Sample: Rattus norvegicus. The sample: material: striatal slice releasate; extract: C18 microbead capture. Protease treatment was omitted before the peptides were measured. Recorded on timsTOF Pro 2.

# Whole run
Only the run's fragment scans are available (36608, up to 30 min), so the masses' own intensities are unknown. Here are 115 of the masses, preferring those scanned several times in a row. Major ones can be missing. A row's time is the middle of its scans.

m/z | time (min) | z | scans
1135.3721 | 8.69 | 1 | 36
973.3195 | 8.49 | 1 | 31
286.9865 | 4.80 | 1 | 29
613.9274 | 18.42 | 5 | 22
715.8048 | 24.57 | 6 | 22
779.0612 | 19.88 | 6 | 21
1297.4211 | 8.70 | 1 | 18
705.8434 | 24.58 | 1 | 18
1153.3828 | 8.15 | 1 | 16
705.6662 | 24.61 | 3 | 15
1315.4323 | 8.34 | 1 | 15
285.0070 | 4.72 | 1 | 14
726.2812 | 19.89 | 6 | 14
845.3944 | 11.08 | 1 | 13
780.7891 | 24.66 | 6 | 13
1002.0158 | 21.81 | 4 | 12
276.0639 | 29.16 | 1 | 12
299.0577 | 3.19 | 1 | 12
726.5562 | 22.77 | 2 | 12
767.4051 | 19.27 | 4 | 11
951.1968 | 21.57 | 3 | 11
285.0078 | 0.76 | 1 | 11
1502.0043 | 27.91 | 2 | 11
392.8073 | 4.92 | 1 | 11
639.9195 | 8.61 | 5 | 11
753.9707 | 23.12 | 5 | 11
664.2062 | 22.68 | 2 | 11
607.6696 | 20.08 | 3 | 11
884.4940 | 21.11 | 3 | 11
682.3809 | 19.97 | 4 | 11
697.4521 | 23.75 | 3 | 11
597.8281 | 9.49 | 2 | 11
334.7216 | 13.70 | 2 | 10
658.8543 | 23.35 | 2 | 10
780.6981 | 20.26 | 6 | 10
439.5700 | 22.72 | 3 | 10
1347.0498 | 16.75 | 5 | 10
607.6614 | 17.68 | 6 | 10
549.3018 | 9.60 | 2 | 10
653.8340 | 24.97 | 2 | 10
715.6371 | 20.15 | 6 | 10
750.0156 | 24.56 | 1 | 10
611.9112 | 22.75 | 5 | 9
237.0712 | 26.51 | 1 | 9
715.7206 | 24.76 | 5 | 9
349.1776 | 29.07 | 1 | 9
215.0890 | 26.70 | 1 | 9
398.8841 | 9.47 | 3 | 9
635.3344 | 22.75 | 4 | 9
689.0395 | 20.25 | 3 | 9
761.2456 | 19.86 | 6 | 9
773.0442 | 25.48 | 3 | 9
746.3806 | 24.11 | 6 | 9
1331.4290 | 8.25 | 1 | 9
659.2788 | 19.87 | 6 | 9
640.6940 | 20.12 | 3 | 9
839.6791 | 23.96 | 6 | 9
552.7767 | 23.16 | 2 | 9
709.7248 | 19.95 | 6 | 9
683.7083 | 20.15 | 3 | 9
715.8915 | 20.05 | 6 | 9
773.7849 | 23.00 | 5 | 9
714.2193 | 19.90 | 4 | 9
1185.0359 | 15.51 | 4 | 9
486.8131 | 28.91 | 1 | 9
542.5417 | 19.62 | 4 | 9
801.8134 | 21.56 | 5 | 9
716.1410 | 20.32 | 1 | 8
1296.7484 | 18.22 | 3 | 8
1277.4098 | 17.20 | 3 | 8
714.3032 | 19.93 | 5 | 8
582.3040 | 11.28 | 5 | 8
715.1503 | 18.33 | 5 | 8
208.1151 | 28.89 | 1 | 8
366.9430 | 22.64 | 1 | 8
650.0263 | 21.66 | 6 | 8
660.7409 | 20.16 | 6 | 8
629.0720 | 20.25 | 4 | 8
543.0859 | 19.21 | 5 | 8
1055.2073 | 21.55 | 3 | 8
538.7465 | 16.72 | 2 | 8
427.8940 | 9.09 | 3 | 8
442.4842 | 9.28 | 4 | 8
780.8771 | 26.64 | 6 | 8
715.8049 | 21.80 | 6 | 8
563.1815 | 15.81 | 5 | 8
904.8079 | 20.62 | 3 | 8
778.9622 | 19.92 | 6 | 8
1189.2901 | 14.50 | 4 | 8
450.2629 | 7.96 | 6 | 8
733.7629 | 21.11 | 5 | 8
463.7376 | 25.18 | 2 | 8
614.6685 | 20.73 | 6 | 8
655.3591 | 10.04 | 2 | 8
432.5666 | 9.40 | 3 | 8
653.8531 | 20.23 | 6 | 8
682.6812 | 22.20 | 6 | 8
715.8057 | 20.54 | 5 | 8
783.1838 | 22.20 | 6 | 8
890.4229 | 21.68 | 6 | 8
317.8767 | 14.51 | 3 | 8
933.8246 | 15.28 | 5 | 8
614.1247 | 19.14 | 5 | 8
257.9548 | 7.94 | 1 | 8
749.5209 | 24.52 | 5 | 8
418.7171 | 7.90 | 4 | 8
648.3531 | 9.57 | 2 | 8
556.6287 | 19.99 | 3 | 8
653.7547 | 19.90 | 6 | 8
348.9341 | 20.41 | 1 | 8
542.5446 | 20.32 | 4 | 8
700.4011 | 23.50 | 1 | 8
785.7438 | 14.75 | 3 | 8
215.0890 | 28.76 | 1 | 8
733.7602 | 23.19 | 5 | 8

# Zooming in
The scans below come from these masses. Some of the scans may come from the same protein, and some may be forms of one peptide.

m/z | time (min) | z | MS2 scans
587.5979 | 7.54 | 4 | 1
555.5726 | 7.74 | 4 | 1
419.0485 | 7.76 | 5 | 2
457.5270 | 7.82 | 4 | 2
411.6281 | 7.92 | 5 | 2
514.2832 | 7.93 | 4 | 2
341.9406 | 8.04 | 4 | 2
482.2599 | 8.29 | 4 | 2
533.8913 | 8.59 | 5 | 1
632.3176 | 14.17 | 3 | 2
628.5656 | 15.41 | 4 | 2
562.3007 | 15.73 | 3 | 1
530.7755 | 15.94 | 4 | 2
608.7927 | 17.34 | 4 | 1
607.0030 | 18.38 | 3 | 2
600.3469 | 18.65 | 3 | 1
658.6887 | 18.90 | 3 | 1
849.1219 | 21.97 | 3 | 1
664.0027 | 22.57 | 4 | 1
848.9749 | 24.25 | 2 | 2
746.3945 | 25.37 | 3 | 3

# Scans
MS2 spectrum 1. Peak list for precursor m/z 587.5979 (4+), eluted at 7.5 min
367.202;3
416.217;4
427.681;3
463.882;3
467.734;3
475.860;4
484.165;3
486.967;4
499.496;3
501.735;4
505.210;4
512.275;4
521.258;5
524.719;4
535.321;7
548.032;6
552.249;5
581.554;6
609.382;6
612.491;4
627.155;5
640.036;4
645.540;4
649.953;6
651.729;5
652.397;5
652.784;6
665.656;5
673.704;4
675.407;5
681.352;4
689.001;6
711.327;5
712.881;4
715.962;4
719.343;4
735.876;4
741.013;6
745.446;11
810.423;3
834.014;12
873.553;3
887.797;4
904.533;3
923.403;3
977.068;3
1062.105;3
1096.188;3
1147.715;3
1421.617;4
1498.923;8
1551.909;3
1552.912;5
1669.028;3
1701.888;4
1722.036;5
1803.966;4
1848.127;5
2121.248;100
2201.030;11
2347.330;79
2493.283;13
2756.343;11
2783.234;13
Peptide call: PEPAKSAPAPKKGSKKAVTKAQK, probability 0.90
Explained peaks:
ion	m/z
y(7)	745.446
y(8)	873.553
y(14)	1498.923
y(16)++	834.014
y(19)++	977.068
y(19)+++	651.729
y(20)+++	675.407
y(21)	2121.248
b(7)	681.352
y(15)-H2O	1551.909
y(15)-NH3	1552.912
y(18)-NH3++	904.533
b(9)-H2O++	416.217
precursor	2347.330

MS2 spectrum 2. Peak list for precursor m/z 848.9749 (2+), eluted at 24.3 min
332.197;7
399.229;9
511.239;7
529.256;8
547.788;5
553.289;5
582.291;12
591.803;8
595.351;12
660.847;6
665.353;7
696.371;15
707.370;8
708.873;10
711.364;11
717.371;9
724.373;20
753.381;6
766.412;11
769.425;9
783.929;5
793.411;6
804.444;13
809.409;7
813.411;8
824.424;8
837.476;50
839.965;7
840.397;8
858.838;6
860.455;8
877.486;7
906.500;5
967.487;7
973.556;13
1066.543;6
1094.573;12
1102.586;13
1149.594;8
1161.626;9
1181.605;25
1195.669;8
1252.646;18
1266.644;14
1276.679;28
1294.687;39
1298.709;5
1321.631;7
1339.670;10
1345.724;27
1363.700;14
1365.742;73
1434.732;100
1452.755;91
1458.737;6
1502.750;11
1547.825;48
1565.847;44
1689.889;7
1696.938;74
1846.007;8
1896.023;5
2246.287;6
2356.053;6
Peptide call: GKVNPVEIGAESLASLL, probability 0.99
Explained peaks:
ion	m/z
y(9)	860.455
y(10)	973.556
y(11)	1102.586
y(13)	1298.709
b(4)	399.229
b(6)	595.351
b(8)	837.476
b(11)	1094.573
b(11)++	547.788
b(12)	1181.605
b(13)	1294.687
b(15)	1452.755
b(16)	1565.847
b(7)-NH3	707.370
b(13)-H2O	1276.679
b(15)-H2O	1434.732
b(16)-H2O	1547.825
precursor-H2O++	839.965
precursor	1696.938

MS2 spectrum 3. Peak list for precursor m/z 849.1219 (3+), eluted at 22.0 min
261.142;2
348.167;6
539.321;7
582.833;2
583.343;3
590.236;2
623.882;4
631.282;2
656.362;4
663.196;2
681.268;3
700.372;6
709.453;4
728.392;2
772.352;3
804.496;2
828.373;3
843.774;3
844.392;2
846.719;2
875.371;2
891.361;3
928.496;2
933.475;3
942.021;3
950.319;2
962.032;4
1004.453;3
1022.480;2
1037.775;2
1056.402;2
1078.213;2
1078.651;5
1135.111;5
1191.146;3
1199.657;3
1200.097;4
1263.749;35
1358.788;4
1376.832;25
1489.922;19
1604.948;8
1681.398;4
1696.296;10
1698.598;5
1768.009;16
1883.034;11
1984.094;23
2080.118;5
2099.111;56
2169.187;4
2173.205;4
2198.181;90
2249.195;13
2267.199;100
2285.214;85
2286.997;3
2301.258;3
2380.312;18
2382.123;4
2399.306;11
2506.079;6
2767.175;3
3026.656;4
Peptide call: KPLEKLSPALSVILDYDTDVSLE, probability 0.99
Explained peaks:
ion	m/z
y(2)	261.142
y(3)	348.167
b(6)	709.453
b(10)++	539.321
b(12)	1263.749
b(13)	1376.832
b(14)	1489.922
b(15)	1604.948
b(16)	1768.009
b(17)	1883.034
b(17)++	942.021
b(18)	1984.094
b(19)	2099.111
b(20)	2198.181
b(21)	2285.214
b(22)++	1199.657
y(22)-H2O++	1200.097
b(21)-H2O	2267.199
b(22)-H2O	2380.312
b(22)-NH3++	1191.146

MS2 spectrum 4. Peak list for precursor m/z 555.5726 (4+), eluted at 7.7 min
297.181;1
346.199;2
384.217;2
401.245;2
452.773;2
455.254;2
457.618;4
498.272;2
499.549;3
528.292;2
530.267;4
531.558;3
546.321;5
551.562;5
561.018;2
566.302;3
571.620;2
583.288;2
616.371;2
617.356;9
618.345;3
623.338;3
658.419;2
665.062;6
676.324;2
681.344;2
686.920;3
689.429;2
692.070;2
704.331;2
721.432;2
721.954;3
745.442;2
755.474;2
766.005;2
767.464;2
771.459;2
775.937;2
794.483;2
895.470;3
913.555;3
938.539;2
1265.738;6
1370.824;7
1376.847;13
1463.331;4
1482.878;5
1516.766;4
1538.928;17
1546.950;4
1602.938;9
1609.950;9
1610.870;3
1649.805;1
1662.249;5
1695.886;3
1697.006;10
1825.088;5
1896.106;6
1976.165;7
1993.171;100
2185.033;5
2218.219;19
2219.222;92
Against scan 1, this peptide measures about 128.10 Da lighter. The peaks in common include scan 1's b(7). Shifted by that mass: scan 1's y(7) to 617.356 (y(6) here), y(8) to 745.442 (y(7) here), y(14) to 1370.824 (y(13) here), y(21) to 1993.171 (y(20) here).
Peptide call: PEPAKSAPAPKKGSKKAVTKAQ, probability 0.99
Explained peaks:
ion	m/z
y(3)	346.199
y(5)	546.321
y(6)	617.356
y(7)	745.442
y(13)	1370.824
y(13)+++	457.618
y(14)++	721.432
y(15)	1538.928
y(16)	1609.950
y(17)	1697.006
y(18)	1825.088
y(19)	1896.106
y(20)	1993.171
y(20)+++	665.062
b(7)	681.344
b(16)	1602.938
y(5)-H2O	528.292
y(20)-NH3	1976.165
int PAKS	384.217
int KKGS	401.245
int PAKSA	455.254

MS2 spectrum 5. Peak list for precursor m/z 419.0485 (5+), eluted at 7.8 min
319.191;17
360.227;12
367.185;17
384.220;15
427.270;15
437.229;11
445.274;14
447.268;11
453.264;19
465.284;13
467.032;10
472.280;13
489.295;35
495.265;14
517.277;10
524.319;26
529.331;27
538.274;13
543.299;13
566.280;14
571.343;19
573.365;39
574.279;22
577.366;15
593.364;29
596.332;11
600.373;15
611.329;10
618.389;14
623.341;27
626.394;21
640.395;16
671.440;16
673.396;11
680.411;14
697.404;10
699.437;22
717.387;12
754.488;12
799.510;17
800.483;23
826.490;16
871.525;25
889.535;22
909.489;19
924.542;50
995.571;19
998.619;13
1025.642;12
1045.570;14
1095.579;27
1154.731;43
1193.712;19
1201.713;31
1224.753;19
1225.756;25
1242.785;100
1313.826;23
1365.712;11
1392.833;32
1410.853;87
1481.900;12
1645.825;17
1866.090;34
Compared with scan 4, the neutral mass is about 128.06 Da lighter. Shifted by that mass: scan 4's y(6) to 489.295 (y(5) here), y(13) to 1242.785 (y(12) here), y(15) to 1410.853 (y(14) here), y(16) to 1481.900 (y(15) here).
Peptide call: PEPAKSAPAPKKGSKKAVTKA, probability 0.90
Explained peaks:
ion	m/z
y(3)	319.191
y(5)	489.295
y(9)	889.535
y(9)++	445.274
y(11)++	573.365
y(12)	1242.785
y(13)	1313.826
y(14)	1410.853
y(15)	1481.900
y(5)-NH3	472.280
y(6)-NH3	600.373
y(9)-H2O	871.525
y(12)-H2O	1224.753
y(12)-NH3	1225.756
y(14)-H2O	1392.833
y(14)-NH3++	697.404
y(19)-NH3++	924.542
int PAKS	384.220
int PKKGSK	626.394

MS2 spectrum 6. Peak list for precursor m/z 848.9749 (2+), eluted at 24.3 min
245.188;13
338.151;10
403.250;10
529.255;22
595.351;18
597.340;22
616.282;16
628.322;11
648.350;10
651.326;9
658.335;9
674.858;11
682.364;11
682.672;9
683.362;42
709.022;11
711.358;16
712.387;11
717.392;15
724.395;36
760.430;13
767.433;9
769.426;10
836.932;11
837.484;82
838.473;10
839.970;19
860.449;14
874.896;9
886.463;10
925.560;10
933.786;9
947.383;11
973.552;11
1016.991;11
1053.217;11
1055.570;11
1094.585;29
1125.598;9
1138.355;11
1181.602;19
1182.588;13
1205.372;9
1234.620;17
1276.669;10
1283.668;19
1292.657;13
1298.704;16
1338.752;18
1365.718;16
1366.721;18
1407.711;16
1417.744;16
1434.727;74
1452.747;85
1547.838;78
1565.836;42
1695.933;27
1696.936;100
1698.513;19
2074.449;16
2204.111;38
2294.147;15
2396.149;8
The same precursor as scan 2 and at about the same time. Recurring here: that scan's b(8), b(11), b(12), b(15), b(16), y(9), y(10) and y(13).
Peptide call: GKVNPVEIGAESLASLL, probability 0.99
Explained peaks:
ion	m/z
y(2)	245.188
y(4)	403.250
y(9)	860.449
y(10)	973.552
y(13)	1298.704
b(6)	595.351
b(7)	724.395
b(8)	837.484
b(11)	1094.585
b(12)	1181.602
b(14)	1365.718
b(14)++	683.362
b(15)	1452.747
b(16)	1565.836
b(13)-H2O	1276.669
b(14)-NH3++	674.858
b(15)-H2O	1434.727
b(16)-H2O	1547.838
precursor-H2O++	839.970
precursor	1696.936
b(8) isotope	838.473
b(12) isotope	1182.588
b(14) isotope	1366.721

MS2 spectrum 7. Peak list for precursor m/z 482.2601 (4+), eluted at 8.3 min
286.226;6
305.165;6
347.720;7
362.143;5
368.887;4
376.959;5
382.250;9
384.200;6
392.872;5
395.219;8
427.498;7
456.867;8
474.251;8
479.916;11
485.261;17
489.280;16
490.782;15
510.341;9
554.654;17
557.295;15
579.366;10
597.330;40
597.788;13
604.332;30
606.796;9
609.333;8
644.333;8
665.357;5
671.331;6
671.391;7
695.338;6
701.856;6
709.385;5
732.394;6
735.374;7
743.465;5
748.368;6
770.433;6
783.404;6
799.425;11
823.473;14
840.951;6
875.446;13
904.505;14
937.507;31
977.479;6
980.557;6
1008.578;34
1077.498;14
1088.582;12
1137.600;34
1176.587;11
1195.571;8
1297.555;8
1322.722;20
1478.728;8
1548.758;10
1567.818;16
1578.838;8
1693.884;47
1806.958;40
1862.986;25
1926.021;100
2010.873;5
Peptide call: PKRKSPENAEGKDGAKLT, probability 0.99
Explained peaks:
ion	m/z
y(6)	604.332
y(7)	732.394
y(8)++	395.219
y(13)++	665.357
b(3)	382.250
b(4)	510.341
b(6)++	347.720
b(7)	823.473
b(8)	937.507
b(9)	1008.578
b(10)	1137.600
b(11)++	597.788
b(12)	1322.722
b(13)+++	479.916
b(15)++	783.404
b(16)	1693.884
b(17)	1806.958
b(5)-H2O	579.366
b(11)-H2O	1176.587
b(15)-NH3	1548.758
a(9)	980.557
precursor	1926.021

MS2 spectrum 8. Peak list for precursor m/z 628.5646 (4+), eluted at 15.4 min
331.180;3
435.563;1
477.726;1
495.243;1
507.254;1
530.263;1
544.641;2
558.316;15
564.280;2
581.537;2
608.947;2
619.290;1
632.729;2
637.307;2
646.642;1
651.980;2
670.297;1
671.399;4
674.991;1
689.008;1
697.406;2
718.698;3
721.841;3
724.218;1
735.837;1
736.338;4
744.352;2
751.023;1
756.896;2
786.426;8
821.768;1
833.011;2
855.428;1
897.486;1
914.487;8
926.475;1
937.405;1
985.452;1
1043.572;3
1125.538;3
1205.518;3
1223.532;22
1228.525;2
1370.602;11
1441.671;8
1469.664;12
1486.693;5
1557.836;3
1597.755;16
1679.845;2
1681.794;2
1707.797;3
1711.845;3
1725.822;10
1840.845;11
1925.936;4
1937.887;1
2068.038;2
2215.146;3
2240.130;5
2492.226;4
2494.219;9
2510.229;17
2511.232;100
Peptide call: [-17.0265]-QGESRRQEPGDFVKQDIGGLSPK, probability 0.90
Explained peaks:
ion	m/z
y(6)	558.316
y(7)	671.399
y(8)	786.426
y(9)	914.487
y(15)	1557.836
b(8)++	477.726
b(11)	1223.532
b(12)	1370.602
b(13)	1469.664
b(14)	1597.755
b(15)	1725.822
b(16)	1840.845
b(17)+++	651.980
b(8)-NH3	937.405
b(11)-H2O	1205.518
b(15)-H2O	1707.797
b(21)-H2O++	1125.538
a(13)	1441.671
precursor	2511.232

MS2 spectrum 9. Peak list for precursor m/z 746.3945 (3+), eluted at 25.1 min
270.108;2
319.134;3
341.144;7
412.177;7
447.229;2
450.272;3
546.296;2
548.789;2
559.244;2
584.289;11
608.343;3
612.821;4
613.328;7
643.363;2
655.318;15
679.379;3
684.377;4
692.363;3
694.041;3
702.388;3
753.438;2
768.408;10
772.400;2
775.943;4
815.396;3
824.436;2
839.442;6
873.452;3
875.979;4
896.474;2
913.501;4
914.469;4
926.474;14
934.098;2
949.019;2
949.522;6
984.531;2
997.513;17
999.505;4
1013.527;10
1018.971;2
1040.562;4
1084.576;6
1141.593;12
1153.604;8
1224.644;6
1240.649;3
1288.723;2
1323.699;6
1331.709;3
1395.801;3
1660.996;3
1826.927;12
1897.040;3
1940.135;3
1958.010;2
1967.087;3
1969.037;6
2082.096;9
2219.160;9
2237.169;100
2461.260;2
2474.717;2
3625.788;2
Peptide call: none found

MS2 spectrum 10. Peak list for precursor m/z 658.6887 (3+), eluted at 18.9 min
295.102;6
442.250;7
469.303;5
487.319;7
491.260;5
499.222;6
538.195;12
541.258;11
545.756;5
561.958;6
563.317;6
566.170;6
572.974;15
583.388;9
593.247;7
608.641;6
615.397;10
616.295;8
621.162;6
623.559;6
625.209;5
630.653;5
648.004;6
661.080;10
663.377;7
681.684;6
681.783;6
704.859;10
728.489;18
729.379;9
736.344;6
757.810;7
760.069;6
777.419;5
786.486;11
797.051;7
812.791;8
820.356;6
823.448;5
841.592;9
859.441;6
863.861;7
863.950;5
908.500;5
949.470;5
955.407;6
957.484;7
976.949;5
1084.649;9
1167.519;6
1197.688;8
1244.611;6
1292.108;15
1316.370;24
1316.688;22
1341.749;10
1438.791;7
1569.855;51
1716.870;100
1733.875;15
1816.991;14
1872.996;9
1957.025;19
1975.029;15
Peptide call: TGVFNNQENEILKQIVK, probability 0.99
Explained peaks:
ion	m/z
y(4)	487.319
y(5)	615.397
y(6)	728.489
y(7)	841.592
y(9)	1084.649
y(11)	1341.749
y(13)	1569.855
y(14)	1716.870
y(14)+++	572.974
y(15)++	908.500
y(16)	1872.996
y(4)-H2O	469.303
y(12)-NH3	1438.791
b(6)-NH3	616.295

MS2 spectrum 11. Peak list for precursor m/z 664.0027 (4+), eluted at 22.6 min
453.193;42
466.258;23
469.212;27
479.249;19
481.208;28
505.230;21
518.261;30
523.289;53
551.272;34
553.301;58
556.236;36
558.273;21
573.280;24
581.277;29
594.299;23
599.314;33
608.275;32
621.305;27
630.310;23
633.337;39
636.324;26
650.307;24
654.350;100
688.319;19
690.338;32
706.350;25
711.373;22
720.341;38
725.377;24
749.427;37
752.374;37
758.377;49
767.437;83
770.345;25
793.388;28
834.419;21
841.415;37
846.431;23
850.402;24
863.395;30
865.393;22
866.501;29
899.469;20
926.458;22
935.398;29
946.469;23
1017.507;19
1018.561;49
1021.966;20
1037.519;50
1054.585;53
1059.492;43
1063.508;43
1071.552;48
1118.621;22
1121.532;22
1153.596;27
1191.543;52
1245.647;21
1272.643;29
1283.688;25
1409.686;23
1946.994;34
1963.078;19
Peptide call: unidentified

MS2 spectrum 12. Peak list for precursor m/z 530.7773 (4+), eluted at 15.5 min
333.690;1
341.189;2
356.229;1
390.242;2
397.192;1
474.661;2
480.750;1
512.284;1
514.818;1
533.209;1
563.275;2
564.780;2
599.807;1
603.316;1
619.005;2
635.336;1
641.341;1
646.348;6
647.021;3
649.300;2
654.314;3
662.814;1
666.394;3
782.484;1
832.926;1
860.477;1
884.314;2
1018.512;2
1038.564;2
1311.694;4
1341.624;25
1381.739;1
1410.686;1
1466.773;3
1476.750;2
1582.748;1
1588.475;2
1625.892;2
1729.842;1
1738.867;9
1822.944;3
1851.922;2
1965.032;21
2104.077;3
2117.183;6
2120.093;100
Peptide call: SPRTPDRVSETDIQRLLH, probability 0.99
Explained peaks:
ion	m/z
y(5)	666.394
y(5)++	333.690
y(6)++	390.242
y(12)	1466.773
b(3)	341.189
b(6)	654.314
b(10)++	563.275
b(12)	1341.624
b(14)	1582.748
b(15)	1738.867
b(16)	1851.922
b(17)	1965.032
b(7)-NH3++	397.192
b(12)-NH3++	662.814
precursor	2120.093

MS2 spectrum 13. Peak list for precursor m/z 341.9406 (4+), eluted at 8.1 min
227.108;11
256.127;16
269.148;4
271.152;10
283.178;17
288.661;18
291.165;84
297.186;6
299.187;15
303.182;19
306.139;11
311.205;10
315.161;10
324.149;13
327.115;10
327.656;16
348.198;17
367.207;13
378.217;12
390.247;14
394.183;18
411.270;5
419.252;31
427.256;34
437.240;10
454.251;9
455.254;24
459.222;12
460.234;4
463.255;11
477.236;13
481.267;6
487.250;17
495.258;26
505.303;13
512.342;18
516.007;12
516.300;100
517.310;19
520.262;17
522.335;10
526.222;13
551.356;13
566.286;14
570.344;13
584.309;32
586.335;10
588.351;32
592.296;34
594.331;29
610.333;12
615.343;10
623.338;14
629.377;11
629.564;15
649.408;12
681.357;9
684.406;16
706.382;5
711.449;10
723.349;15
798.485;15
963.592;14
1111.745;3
Against scan 4, this peptide measures about 854.53 Da lighter. Recurring here: scan 4's b(7). Shifted by that mass: scan 4's y(13) to 516.300 (y(5) here), y(15) to 684.406 (y(7) here).
Peptide call: PEPAKSAPAPKKGS, probability 0.99
Explained peaks:
ion	m/z
y(3)	291.165
y(4)	419.252
y(5)	516.300
y(7)	684.406
y(8)++	378.217
b(2)	227.108
b(3)	324.149
b(6)	610.333
b(7)	681.357
y(6)-NH3	570.344
b(3)-H2O	306.139
b(6)-H2O	592.296
int SAP	256.127
int PAK	297.186
int PKKG	411.270
int PAKSA	455.254
int PAPKK	522.335
y(5) isotope	517.310

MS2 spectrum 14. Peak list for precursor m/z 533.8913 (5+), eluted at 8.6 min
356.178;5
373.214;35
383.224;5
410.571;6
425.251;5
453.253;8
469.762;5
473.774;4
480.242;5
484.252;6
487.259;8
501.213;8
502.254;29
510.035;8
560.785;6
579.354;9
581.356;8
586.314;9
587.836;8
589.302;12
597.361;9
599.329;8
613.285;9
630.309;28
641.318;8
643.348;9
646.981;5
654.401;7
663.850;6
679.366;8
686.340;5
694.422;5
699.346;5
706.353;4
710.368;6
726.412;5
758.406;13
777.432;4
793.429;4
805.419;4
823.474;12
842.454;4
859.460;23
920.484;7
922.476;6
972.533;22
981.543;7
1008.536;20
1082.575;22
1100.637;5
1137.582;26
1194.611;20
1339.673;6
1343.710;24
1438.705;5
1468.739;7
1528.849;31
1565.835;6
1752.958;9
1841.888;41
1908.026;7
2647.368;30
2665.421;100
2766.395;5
Peptide call: PKRKSPENAEGKDGAKLTKQEPTR, probability 0.99
Explained peaks:
ion	m/z
y(3)	373.214
y(4)	502.254
y(5)	630.309
y(6)	758.406
y(7)	859.460
y(8)	972.533
y(9)	1100.637
y(10)++	586.314
y(12)	1343.710
y(14)	1528.849
b(5)	597.361
b(6)	694.422
b(7)	823.474
b(9)	1008.536
b(10)	1137.582
b(11)	1194.611
b(18)	1908.026
b(19)+++	679.366
b(20)++	1082.575
y(3)-NH3	356.178
y(4)-H2O	484.252
y(5)-NH3	613.285
y(12)-NH3++	663.850
b(5)-H2O	579.354
b(8)-NH3	920.484
b(10)-NH3++	560.785
b(11)-NH3++	589.302
b(13)-H2O++	710.368
precursor	2665.421

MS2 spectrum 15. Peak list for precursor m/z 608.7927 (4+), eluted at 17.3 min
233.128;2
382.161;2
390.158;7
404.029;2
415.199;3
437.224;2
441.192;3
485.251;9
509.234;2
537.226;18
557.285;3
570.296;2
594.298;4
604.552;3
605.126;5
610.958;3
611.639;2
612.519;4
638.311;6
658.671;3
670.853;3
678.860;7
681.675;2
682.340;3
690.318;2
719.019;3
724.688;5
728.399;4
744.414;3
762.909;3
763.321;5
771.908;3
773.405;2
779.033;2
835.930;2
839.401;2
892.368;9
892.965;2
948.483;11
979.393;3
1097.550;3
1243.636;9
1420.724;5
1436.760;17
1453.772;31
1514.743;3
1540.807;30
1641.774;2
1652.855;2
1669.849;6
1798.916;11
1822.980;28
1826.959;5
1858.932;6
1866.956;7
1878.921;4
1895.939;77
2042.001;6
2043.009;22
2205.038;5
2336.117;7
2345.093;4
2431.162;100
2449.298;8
Peptide call: PYEFPEESPIEQLEERRQR, probability 0.99
Explained peaks:
ion	m/z
y(5)	744.414
y(6)++	437.224
y(9)	1243.636
y(10)++	678.860
y(11)	1453.772
y(11)+++	485.251
y(12)	1540.807
y(13)	1669.849
y(13)+++	557.285
y(14)	1798.916
y(15)	1895.939
y(15)++	948.483
y(16)	2043.009
y(16)+++	681.675
y(17)+++	724.688
y(18)+++	779.033
b(3)	390.158
b(4)	537.226
b(6)	763.321
b(7)	892.368
b(8)	979.393
y(8)-NH3	1097.550
y(11)-NH3	1436.760
y(15)-NH3	1878.921
a(2)	233.128
a(4)	509.234
precursor-NH3++++	604.552
int ERRQ	570.296

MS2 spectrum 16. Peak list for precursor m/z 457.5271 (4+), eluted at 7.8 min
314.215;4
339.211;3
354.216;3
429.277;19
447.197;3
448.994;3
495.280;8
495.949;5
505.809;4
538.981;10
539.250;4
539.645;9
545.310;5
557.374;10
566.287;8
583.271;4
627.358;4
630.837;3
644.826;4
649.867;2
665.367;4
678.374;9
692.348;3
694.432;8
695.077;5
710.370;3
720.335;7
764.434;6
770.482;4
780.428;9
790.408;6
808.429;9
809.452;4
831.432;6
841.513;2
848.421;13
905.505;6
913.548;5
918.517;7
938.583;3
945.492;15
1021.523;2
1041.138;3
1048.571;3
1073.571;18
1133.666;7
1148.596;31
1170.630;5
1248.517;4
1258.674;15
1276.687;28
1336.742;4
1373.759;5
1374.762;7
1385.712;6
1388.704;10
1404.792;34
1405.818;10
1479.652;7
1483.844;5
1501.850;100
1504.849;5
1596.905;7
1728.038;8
Peptide call: VLLPKKTESHHKPKGK, probability 0.99
Explained peaks:
ion	m/z
y(4)	429.277
y(5)	557.374
y(6)	694.432
y(8)	918.517
y(10)	1148.596
y(11)	1276.687
y(12)	1404.792
y(13)	1501.850
y(14)+++	538.981
y(15)	1728.038
b(10)	1133.666
y(3)-H2O	314.215
y(6)-NH3++	339.211
y(10)-NH3++	566.287
y(11)-H2O	1258.674
y(13)-H2O	1483.844
y(14)-H2O	1596.905
b(11)-NH3++	627.358
y(12) isotope	1405.818

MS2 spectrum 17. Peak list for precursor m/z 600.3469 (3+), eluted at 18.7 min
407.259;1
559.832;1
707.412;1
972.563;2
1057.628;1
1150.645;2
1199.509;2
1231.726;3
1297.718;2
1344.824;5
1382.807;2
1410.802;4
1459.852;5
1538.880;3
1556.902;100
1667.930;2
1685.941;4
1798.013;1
Peptide call: LEPDILLRAKQDFLK, probability 0.99
Explained peaks:
ion	m/z
y(3)	407.259
y(9)++	559.832
y(11)	1344.824
y(12)	1459.852
y(13)	1556.902
y(14)	1685.941
y(13)-H2O	1538.880
y(14)-H2O	1667.930

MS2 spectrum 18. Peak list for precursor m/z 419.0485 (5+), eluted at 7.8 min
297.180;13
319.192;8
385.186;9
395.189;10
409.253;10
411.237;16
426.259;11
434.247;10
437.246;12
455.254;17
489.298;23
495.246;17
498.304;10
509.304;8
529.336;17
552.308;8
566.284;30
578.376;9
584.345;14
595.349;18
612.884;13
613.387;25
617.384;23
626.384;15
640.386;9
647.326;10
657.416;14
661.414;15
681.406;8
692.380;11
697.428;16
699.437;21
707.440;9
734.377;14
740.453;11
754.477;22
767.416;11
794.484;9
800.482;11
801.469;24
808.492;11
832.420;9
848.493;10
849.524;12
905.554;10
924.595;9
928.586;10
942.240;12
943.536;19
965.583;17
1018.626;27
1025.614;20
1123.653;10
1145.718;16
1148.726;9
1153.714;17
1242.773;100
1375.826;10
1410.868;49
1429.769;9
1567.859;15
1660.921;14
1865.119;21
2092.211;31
The same precursor as scan 5 and at about the same time. Recurring here: scan 5's y(3), y(5), y(12) and y(14).
Peptide call: PEPAKSAPAPKKGSKKAVTKA, probability 0.99
Explained peaks:
ion	m/z
y(3)	319.192
y(5)	489.298
y(6)	617.384
y(9)+++	297.180
y(10)++	509.304
y(11)	1145.718
y(12)	1242.773
y(13)++	657.416
y(14)	1410.868
y(19)	1865.119
b(4)	395.189
y(12)-H2O++	612.884
y(12)-NH3++	613.387
y(14)-NH3++	697.428
b(9)-NH3	832.420
int PAKSA	455.254
int PKKGS	498.304
int PAKSAP	552.308
int PKKGSK	626.384

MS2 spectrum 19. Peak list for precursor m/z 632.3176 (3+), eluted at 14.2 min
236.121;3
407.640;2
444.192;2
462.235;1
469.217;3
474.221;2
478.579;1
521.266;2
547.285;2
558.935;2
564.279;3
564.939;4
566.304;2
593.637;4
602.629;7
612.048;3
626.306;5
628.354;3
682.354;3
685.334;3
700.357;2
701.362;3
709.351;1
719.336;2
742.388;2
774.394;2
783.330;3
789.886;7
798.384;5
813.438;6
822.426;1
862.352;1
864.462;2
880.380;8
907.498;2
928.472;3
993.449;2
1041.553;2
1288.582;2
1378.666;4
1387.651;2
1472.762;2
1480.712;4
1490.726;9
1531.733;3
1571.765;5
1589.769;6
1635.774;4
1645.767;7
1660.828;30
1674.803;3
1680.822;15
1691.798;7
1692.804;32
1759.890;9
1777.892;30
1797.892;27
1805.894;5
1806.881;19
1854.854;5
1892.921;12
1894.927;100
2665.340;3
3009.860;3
Peptide call: PHAVGSSEDLKKEEAGGIA, probability 0.99
Explained peaks:
ion	m/z
y(8)	774.394
y(15)	1490.726
y(16)	1589.769
y(17)	1660.828
y(18)	1797.892
b(5)	462.235
b(9)	880.380
b(10)	993.449
b(13)	1378.666
b(15)++	789.886
b(16)	1635.774
b(17)	1692.804
b(18)	1805.894
y(16)-H2O	1571.765
b(9)-H2O	862.352
b(17)-H2O	1674.803
a(18)	1777.892
precursor-H2O+++	626.306
precursor	1894.927

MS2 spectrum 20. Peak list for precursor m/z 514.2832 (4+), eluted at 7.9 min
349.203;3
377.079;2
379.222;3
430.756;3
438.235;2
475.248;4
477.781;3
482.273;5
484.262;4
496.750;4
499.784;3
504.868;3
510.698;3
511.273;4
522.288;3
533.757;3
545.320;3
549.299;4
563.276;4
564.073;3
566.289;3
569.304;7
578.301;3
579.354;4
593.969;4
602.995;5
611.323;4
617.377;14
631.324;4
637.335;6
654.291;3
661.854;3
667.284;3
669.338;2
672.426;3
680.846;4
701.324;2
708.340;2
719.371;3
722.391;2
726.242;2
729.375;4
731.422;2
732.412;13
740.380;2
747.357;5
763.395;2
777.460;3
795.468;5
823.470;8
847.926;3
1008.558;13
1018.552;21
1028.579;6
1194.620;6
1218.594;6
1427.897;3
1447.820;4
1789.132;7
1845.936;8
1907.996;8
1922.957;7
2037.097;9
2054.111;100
Relative to scan 7, this peptide measures about 128.09 Da heavier. The peaks in common include that scan's b(7) and b(9). Moved by the same mass: scan 7's y(6) to 732.412 (y(7) here).
Peptide call: PKRKSPENAEGKDGAKLTK, probability 0.99
Explained peaks:
ion	m/z
y(6)	617.377
y(7)	732.412
y(8)++	430.756
y(13)++	680.846
y(14)++	729.375
b(7)	823.470
b(9)	1008.558
b(10)++	569.304
b(11)	1194.620
b(12)++	661.854
b(13)++	719.371
b(17)+++	602.995
b(18)	1907.996
y(10)-H2O	1028.579
b(5)-H2O	579.354
a(7)	795.468
precursor	2054.111

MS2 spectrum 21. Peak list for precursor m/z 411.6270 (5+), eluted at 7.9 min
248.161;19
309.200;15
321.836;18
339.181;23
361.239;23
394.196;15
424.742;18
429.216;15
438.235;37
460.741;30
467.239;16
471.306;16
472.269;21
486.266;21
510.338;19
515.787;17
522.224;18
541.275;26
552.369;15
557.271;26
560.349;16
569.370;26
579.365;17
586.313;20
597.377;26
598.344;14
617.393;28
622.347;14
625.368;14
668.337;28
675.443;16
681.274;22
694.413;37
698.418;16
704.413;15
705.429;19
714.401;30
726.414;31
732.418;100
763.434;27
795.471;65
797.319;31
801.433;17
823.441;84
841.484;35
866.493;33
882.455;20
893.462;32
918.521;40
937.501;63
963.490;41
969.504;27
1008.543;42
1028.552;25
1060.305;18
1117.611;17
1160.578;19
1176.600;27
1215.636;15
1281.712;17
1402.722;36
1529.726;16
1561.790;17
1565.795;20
Compared with scan 7, the neutral mass is about 128.09 Da heavier. The peaks in common include scan 7's b(4) and b(8). Shifted by that mass: scan 7's y(6) to 732.418 (y(7) here).
Peptide call: PKRKSPENAEGKDGAKLTK, probability 0.99
Explained peaks:
ion	m/z
y(2)	248.161
y(3)	361.239
y(6)	617.393
y(6)++	309.200
y(7)	732.418
y(11)	1117.611
b(4)	510.338
b(5)	597.377
b(6)	694.413
b(8)	937.501
b(9)	1008.543
b(15)	1565.795
y(7)-H2O	714.401
y(10)-H2O	1028.552
b(5)-H2O	579.365
b(8)-NH3++	460.741
b(11)-H2O	1176.600

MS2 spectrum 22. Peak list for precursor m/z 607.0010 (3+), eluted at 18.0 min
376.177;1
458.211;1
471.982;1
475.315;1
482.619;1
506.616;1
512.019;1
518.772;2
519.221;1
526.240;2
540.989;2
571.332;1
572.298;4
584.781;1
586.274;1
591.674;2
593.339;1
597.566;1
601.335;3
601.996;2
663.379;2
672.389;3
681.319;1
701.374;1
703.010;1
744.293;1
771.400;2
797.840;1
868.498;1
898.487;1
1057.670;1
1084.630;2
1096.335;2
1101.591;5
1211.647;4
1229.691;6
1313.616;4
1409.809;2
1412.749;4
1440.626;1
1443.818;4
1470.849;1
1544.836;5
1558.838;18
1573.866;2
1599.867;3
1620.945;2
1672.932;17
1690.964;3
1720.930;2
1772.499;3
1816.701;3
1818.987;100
Peptide call: FLDTIKSNLDRALGKQ, probability 0.90
Explained peaks:
ion	m/z
y(10)	1101.591
y(11)	1229.691
y(13)	1443.818
y(14)	1558.838
b(3)	376.177
b(14)	1544.836
b(15)	1672.932
y(12)-NH3++	663.379
y(14)-NH3++	771.400
b(5)-H2O	572.298
b(6)-NH3	701.374
precursor-NH3+++	601.335
precursor	1818.987

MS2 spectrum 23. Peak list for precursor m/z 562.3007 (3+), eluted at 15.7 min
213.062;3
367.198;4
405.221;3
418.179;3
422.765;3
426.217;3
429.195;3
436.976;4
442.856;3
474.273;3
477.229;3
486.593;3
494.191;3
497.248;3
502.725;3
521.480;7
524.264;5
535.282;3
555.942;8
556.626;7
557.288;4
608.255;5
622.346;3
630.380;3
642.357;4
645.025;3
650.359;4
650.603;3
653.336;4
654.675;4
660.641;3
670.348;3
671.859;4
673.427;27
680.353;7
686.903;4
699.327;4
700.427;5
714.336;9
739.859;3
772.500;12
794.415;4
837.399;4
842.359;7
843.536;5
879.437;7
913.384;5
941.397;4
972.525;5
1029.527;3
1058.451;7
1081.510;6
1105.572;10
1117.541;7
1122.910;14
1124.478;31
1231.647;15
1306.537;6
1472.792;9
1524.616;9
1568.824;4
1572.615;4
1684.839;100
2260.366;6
Peptide call: PDIQGDSEAVSVRKLA, probability 0.90
Explained peaks:
ion	m/z
y(6)	673.427
y(7)	772.500
y(8)	843.536
y(12)	1231.647
y(13)++	680.353
y(14)	1472.792
y(15)++	794.415
b(8)	842.359
b(9)	913.384
y(13)-NH3++	671.859
b(6)-H2O	608.255
precursor-NH3+++	556.626

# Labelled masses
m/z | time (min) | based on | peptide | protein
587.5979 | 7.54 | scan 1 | PEPAKSAPAPKKGSKKAVTKAQK | Histone H2B (A6KN96)
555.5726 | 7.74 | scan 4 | PEPAKSAPAPKKGSKKAVTKAQ | Histone H2B (A6KN96)
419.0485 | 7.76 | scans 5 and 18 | PEPAKSAPAPKKGSKKAVTKA | Histone H2B (A6KN96)
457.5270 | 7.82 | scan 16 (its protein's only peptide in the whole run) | VLLPKKTESHHKPKGK | Histone H2A type 1-F (Q64598) (rests on one peptide)
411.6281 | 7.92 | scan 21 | PKRKSPENAEGKDGAKLTK | Hmgn3
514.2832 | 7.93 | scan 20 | PKRKSPENAEGKDGAKLTK | Hmgn3
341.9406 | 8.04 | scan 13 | PEPAKSAPAPKKGS | Histone H2B (A6KN96)
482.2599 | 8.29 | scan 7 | PKRKSPENAEGKDGAKLT | Hmgn3
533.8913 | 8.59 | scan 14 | PKRKSPENAEGKDGAKLTKQEPTR | Hmgn3
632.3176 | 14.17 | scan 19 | PHAVGSSEDLKKEEAGGIA | Drd1
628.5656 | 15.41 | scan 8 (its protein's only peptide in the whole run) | [-17.0265]-QGESRRQEPGDFVKQDIGGLSPK | Gabra3 (rests on one peptide)
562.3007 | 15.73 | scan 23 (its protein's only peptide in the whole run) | PDIQGDSEAVSVRKLA | Pkig (rests on one peptide)
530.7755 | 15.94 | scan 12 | SPRTPDRVSETDIQRLLH | Scg5
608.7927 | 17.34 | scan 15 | PYEFPEESPIEQLEERRQR | Ampd2
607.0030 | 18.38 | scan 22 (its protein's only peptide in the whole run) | FLDTIKSNLDRALGKQ | Idh2 (rests on one peptide)
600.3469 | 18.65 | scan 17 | LEPDILLRAKQDFLK | Ampd2
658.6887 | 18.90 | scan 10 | TGVFNNQENEILKQIVK | Hcn1
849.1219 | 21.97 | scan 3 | KPLEKLSPALSVILDYDTDVSLE | Drd1
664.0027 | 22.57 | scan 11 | unlabelled | -
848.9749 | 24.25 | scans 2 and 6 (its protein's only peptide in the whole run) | GKVNPVEIGAESLASLL | Hbb-b1 (rests on one peptide)
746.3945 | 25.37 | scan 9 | unlabelled | -

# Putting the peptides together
- Scans 1, 4, 5, 13 and 18: 4 peptides of Histone H2B (Hist1h2bn_predicted, A6KN96). These scans cover residues 2-24 of its 149 residues.
- Scans 3 and 19: 2 peptides of D(1A) dopamine receptor (Drd1, P18901). These scans cover residues 392-433 of its 446 residues.
- Scans 7, 14, 20 and 21: 3 peptides of High mobility group nucleosome-binding domain-containing protein 3 (Hmgn3, Q66H40). These scans cover residues 2-25 of its 95 residues.
- Scans 15 and 17: 2 peptides of AMP deaminase 2 (Ampd2, Q02356). These scans cover residues 89-107 and 118-132 of its 824 residues.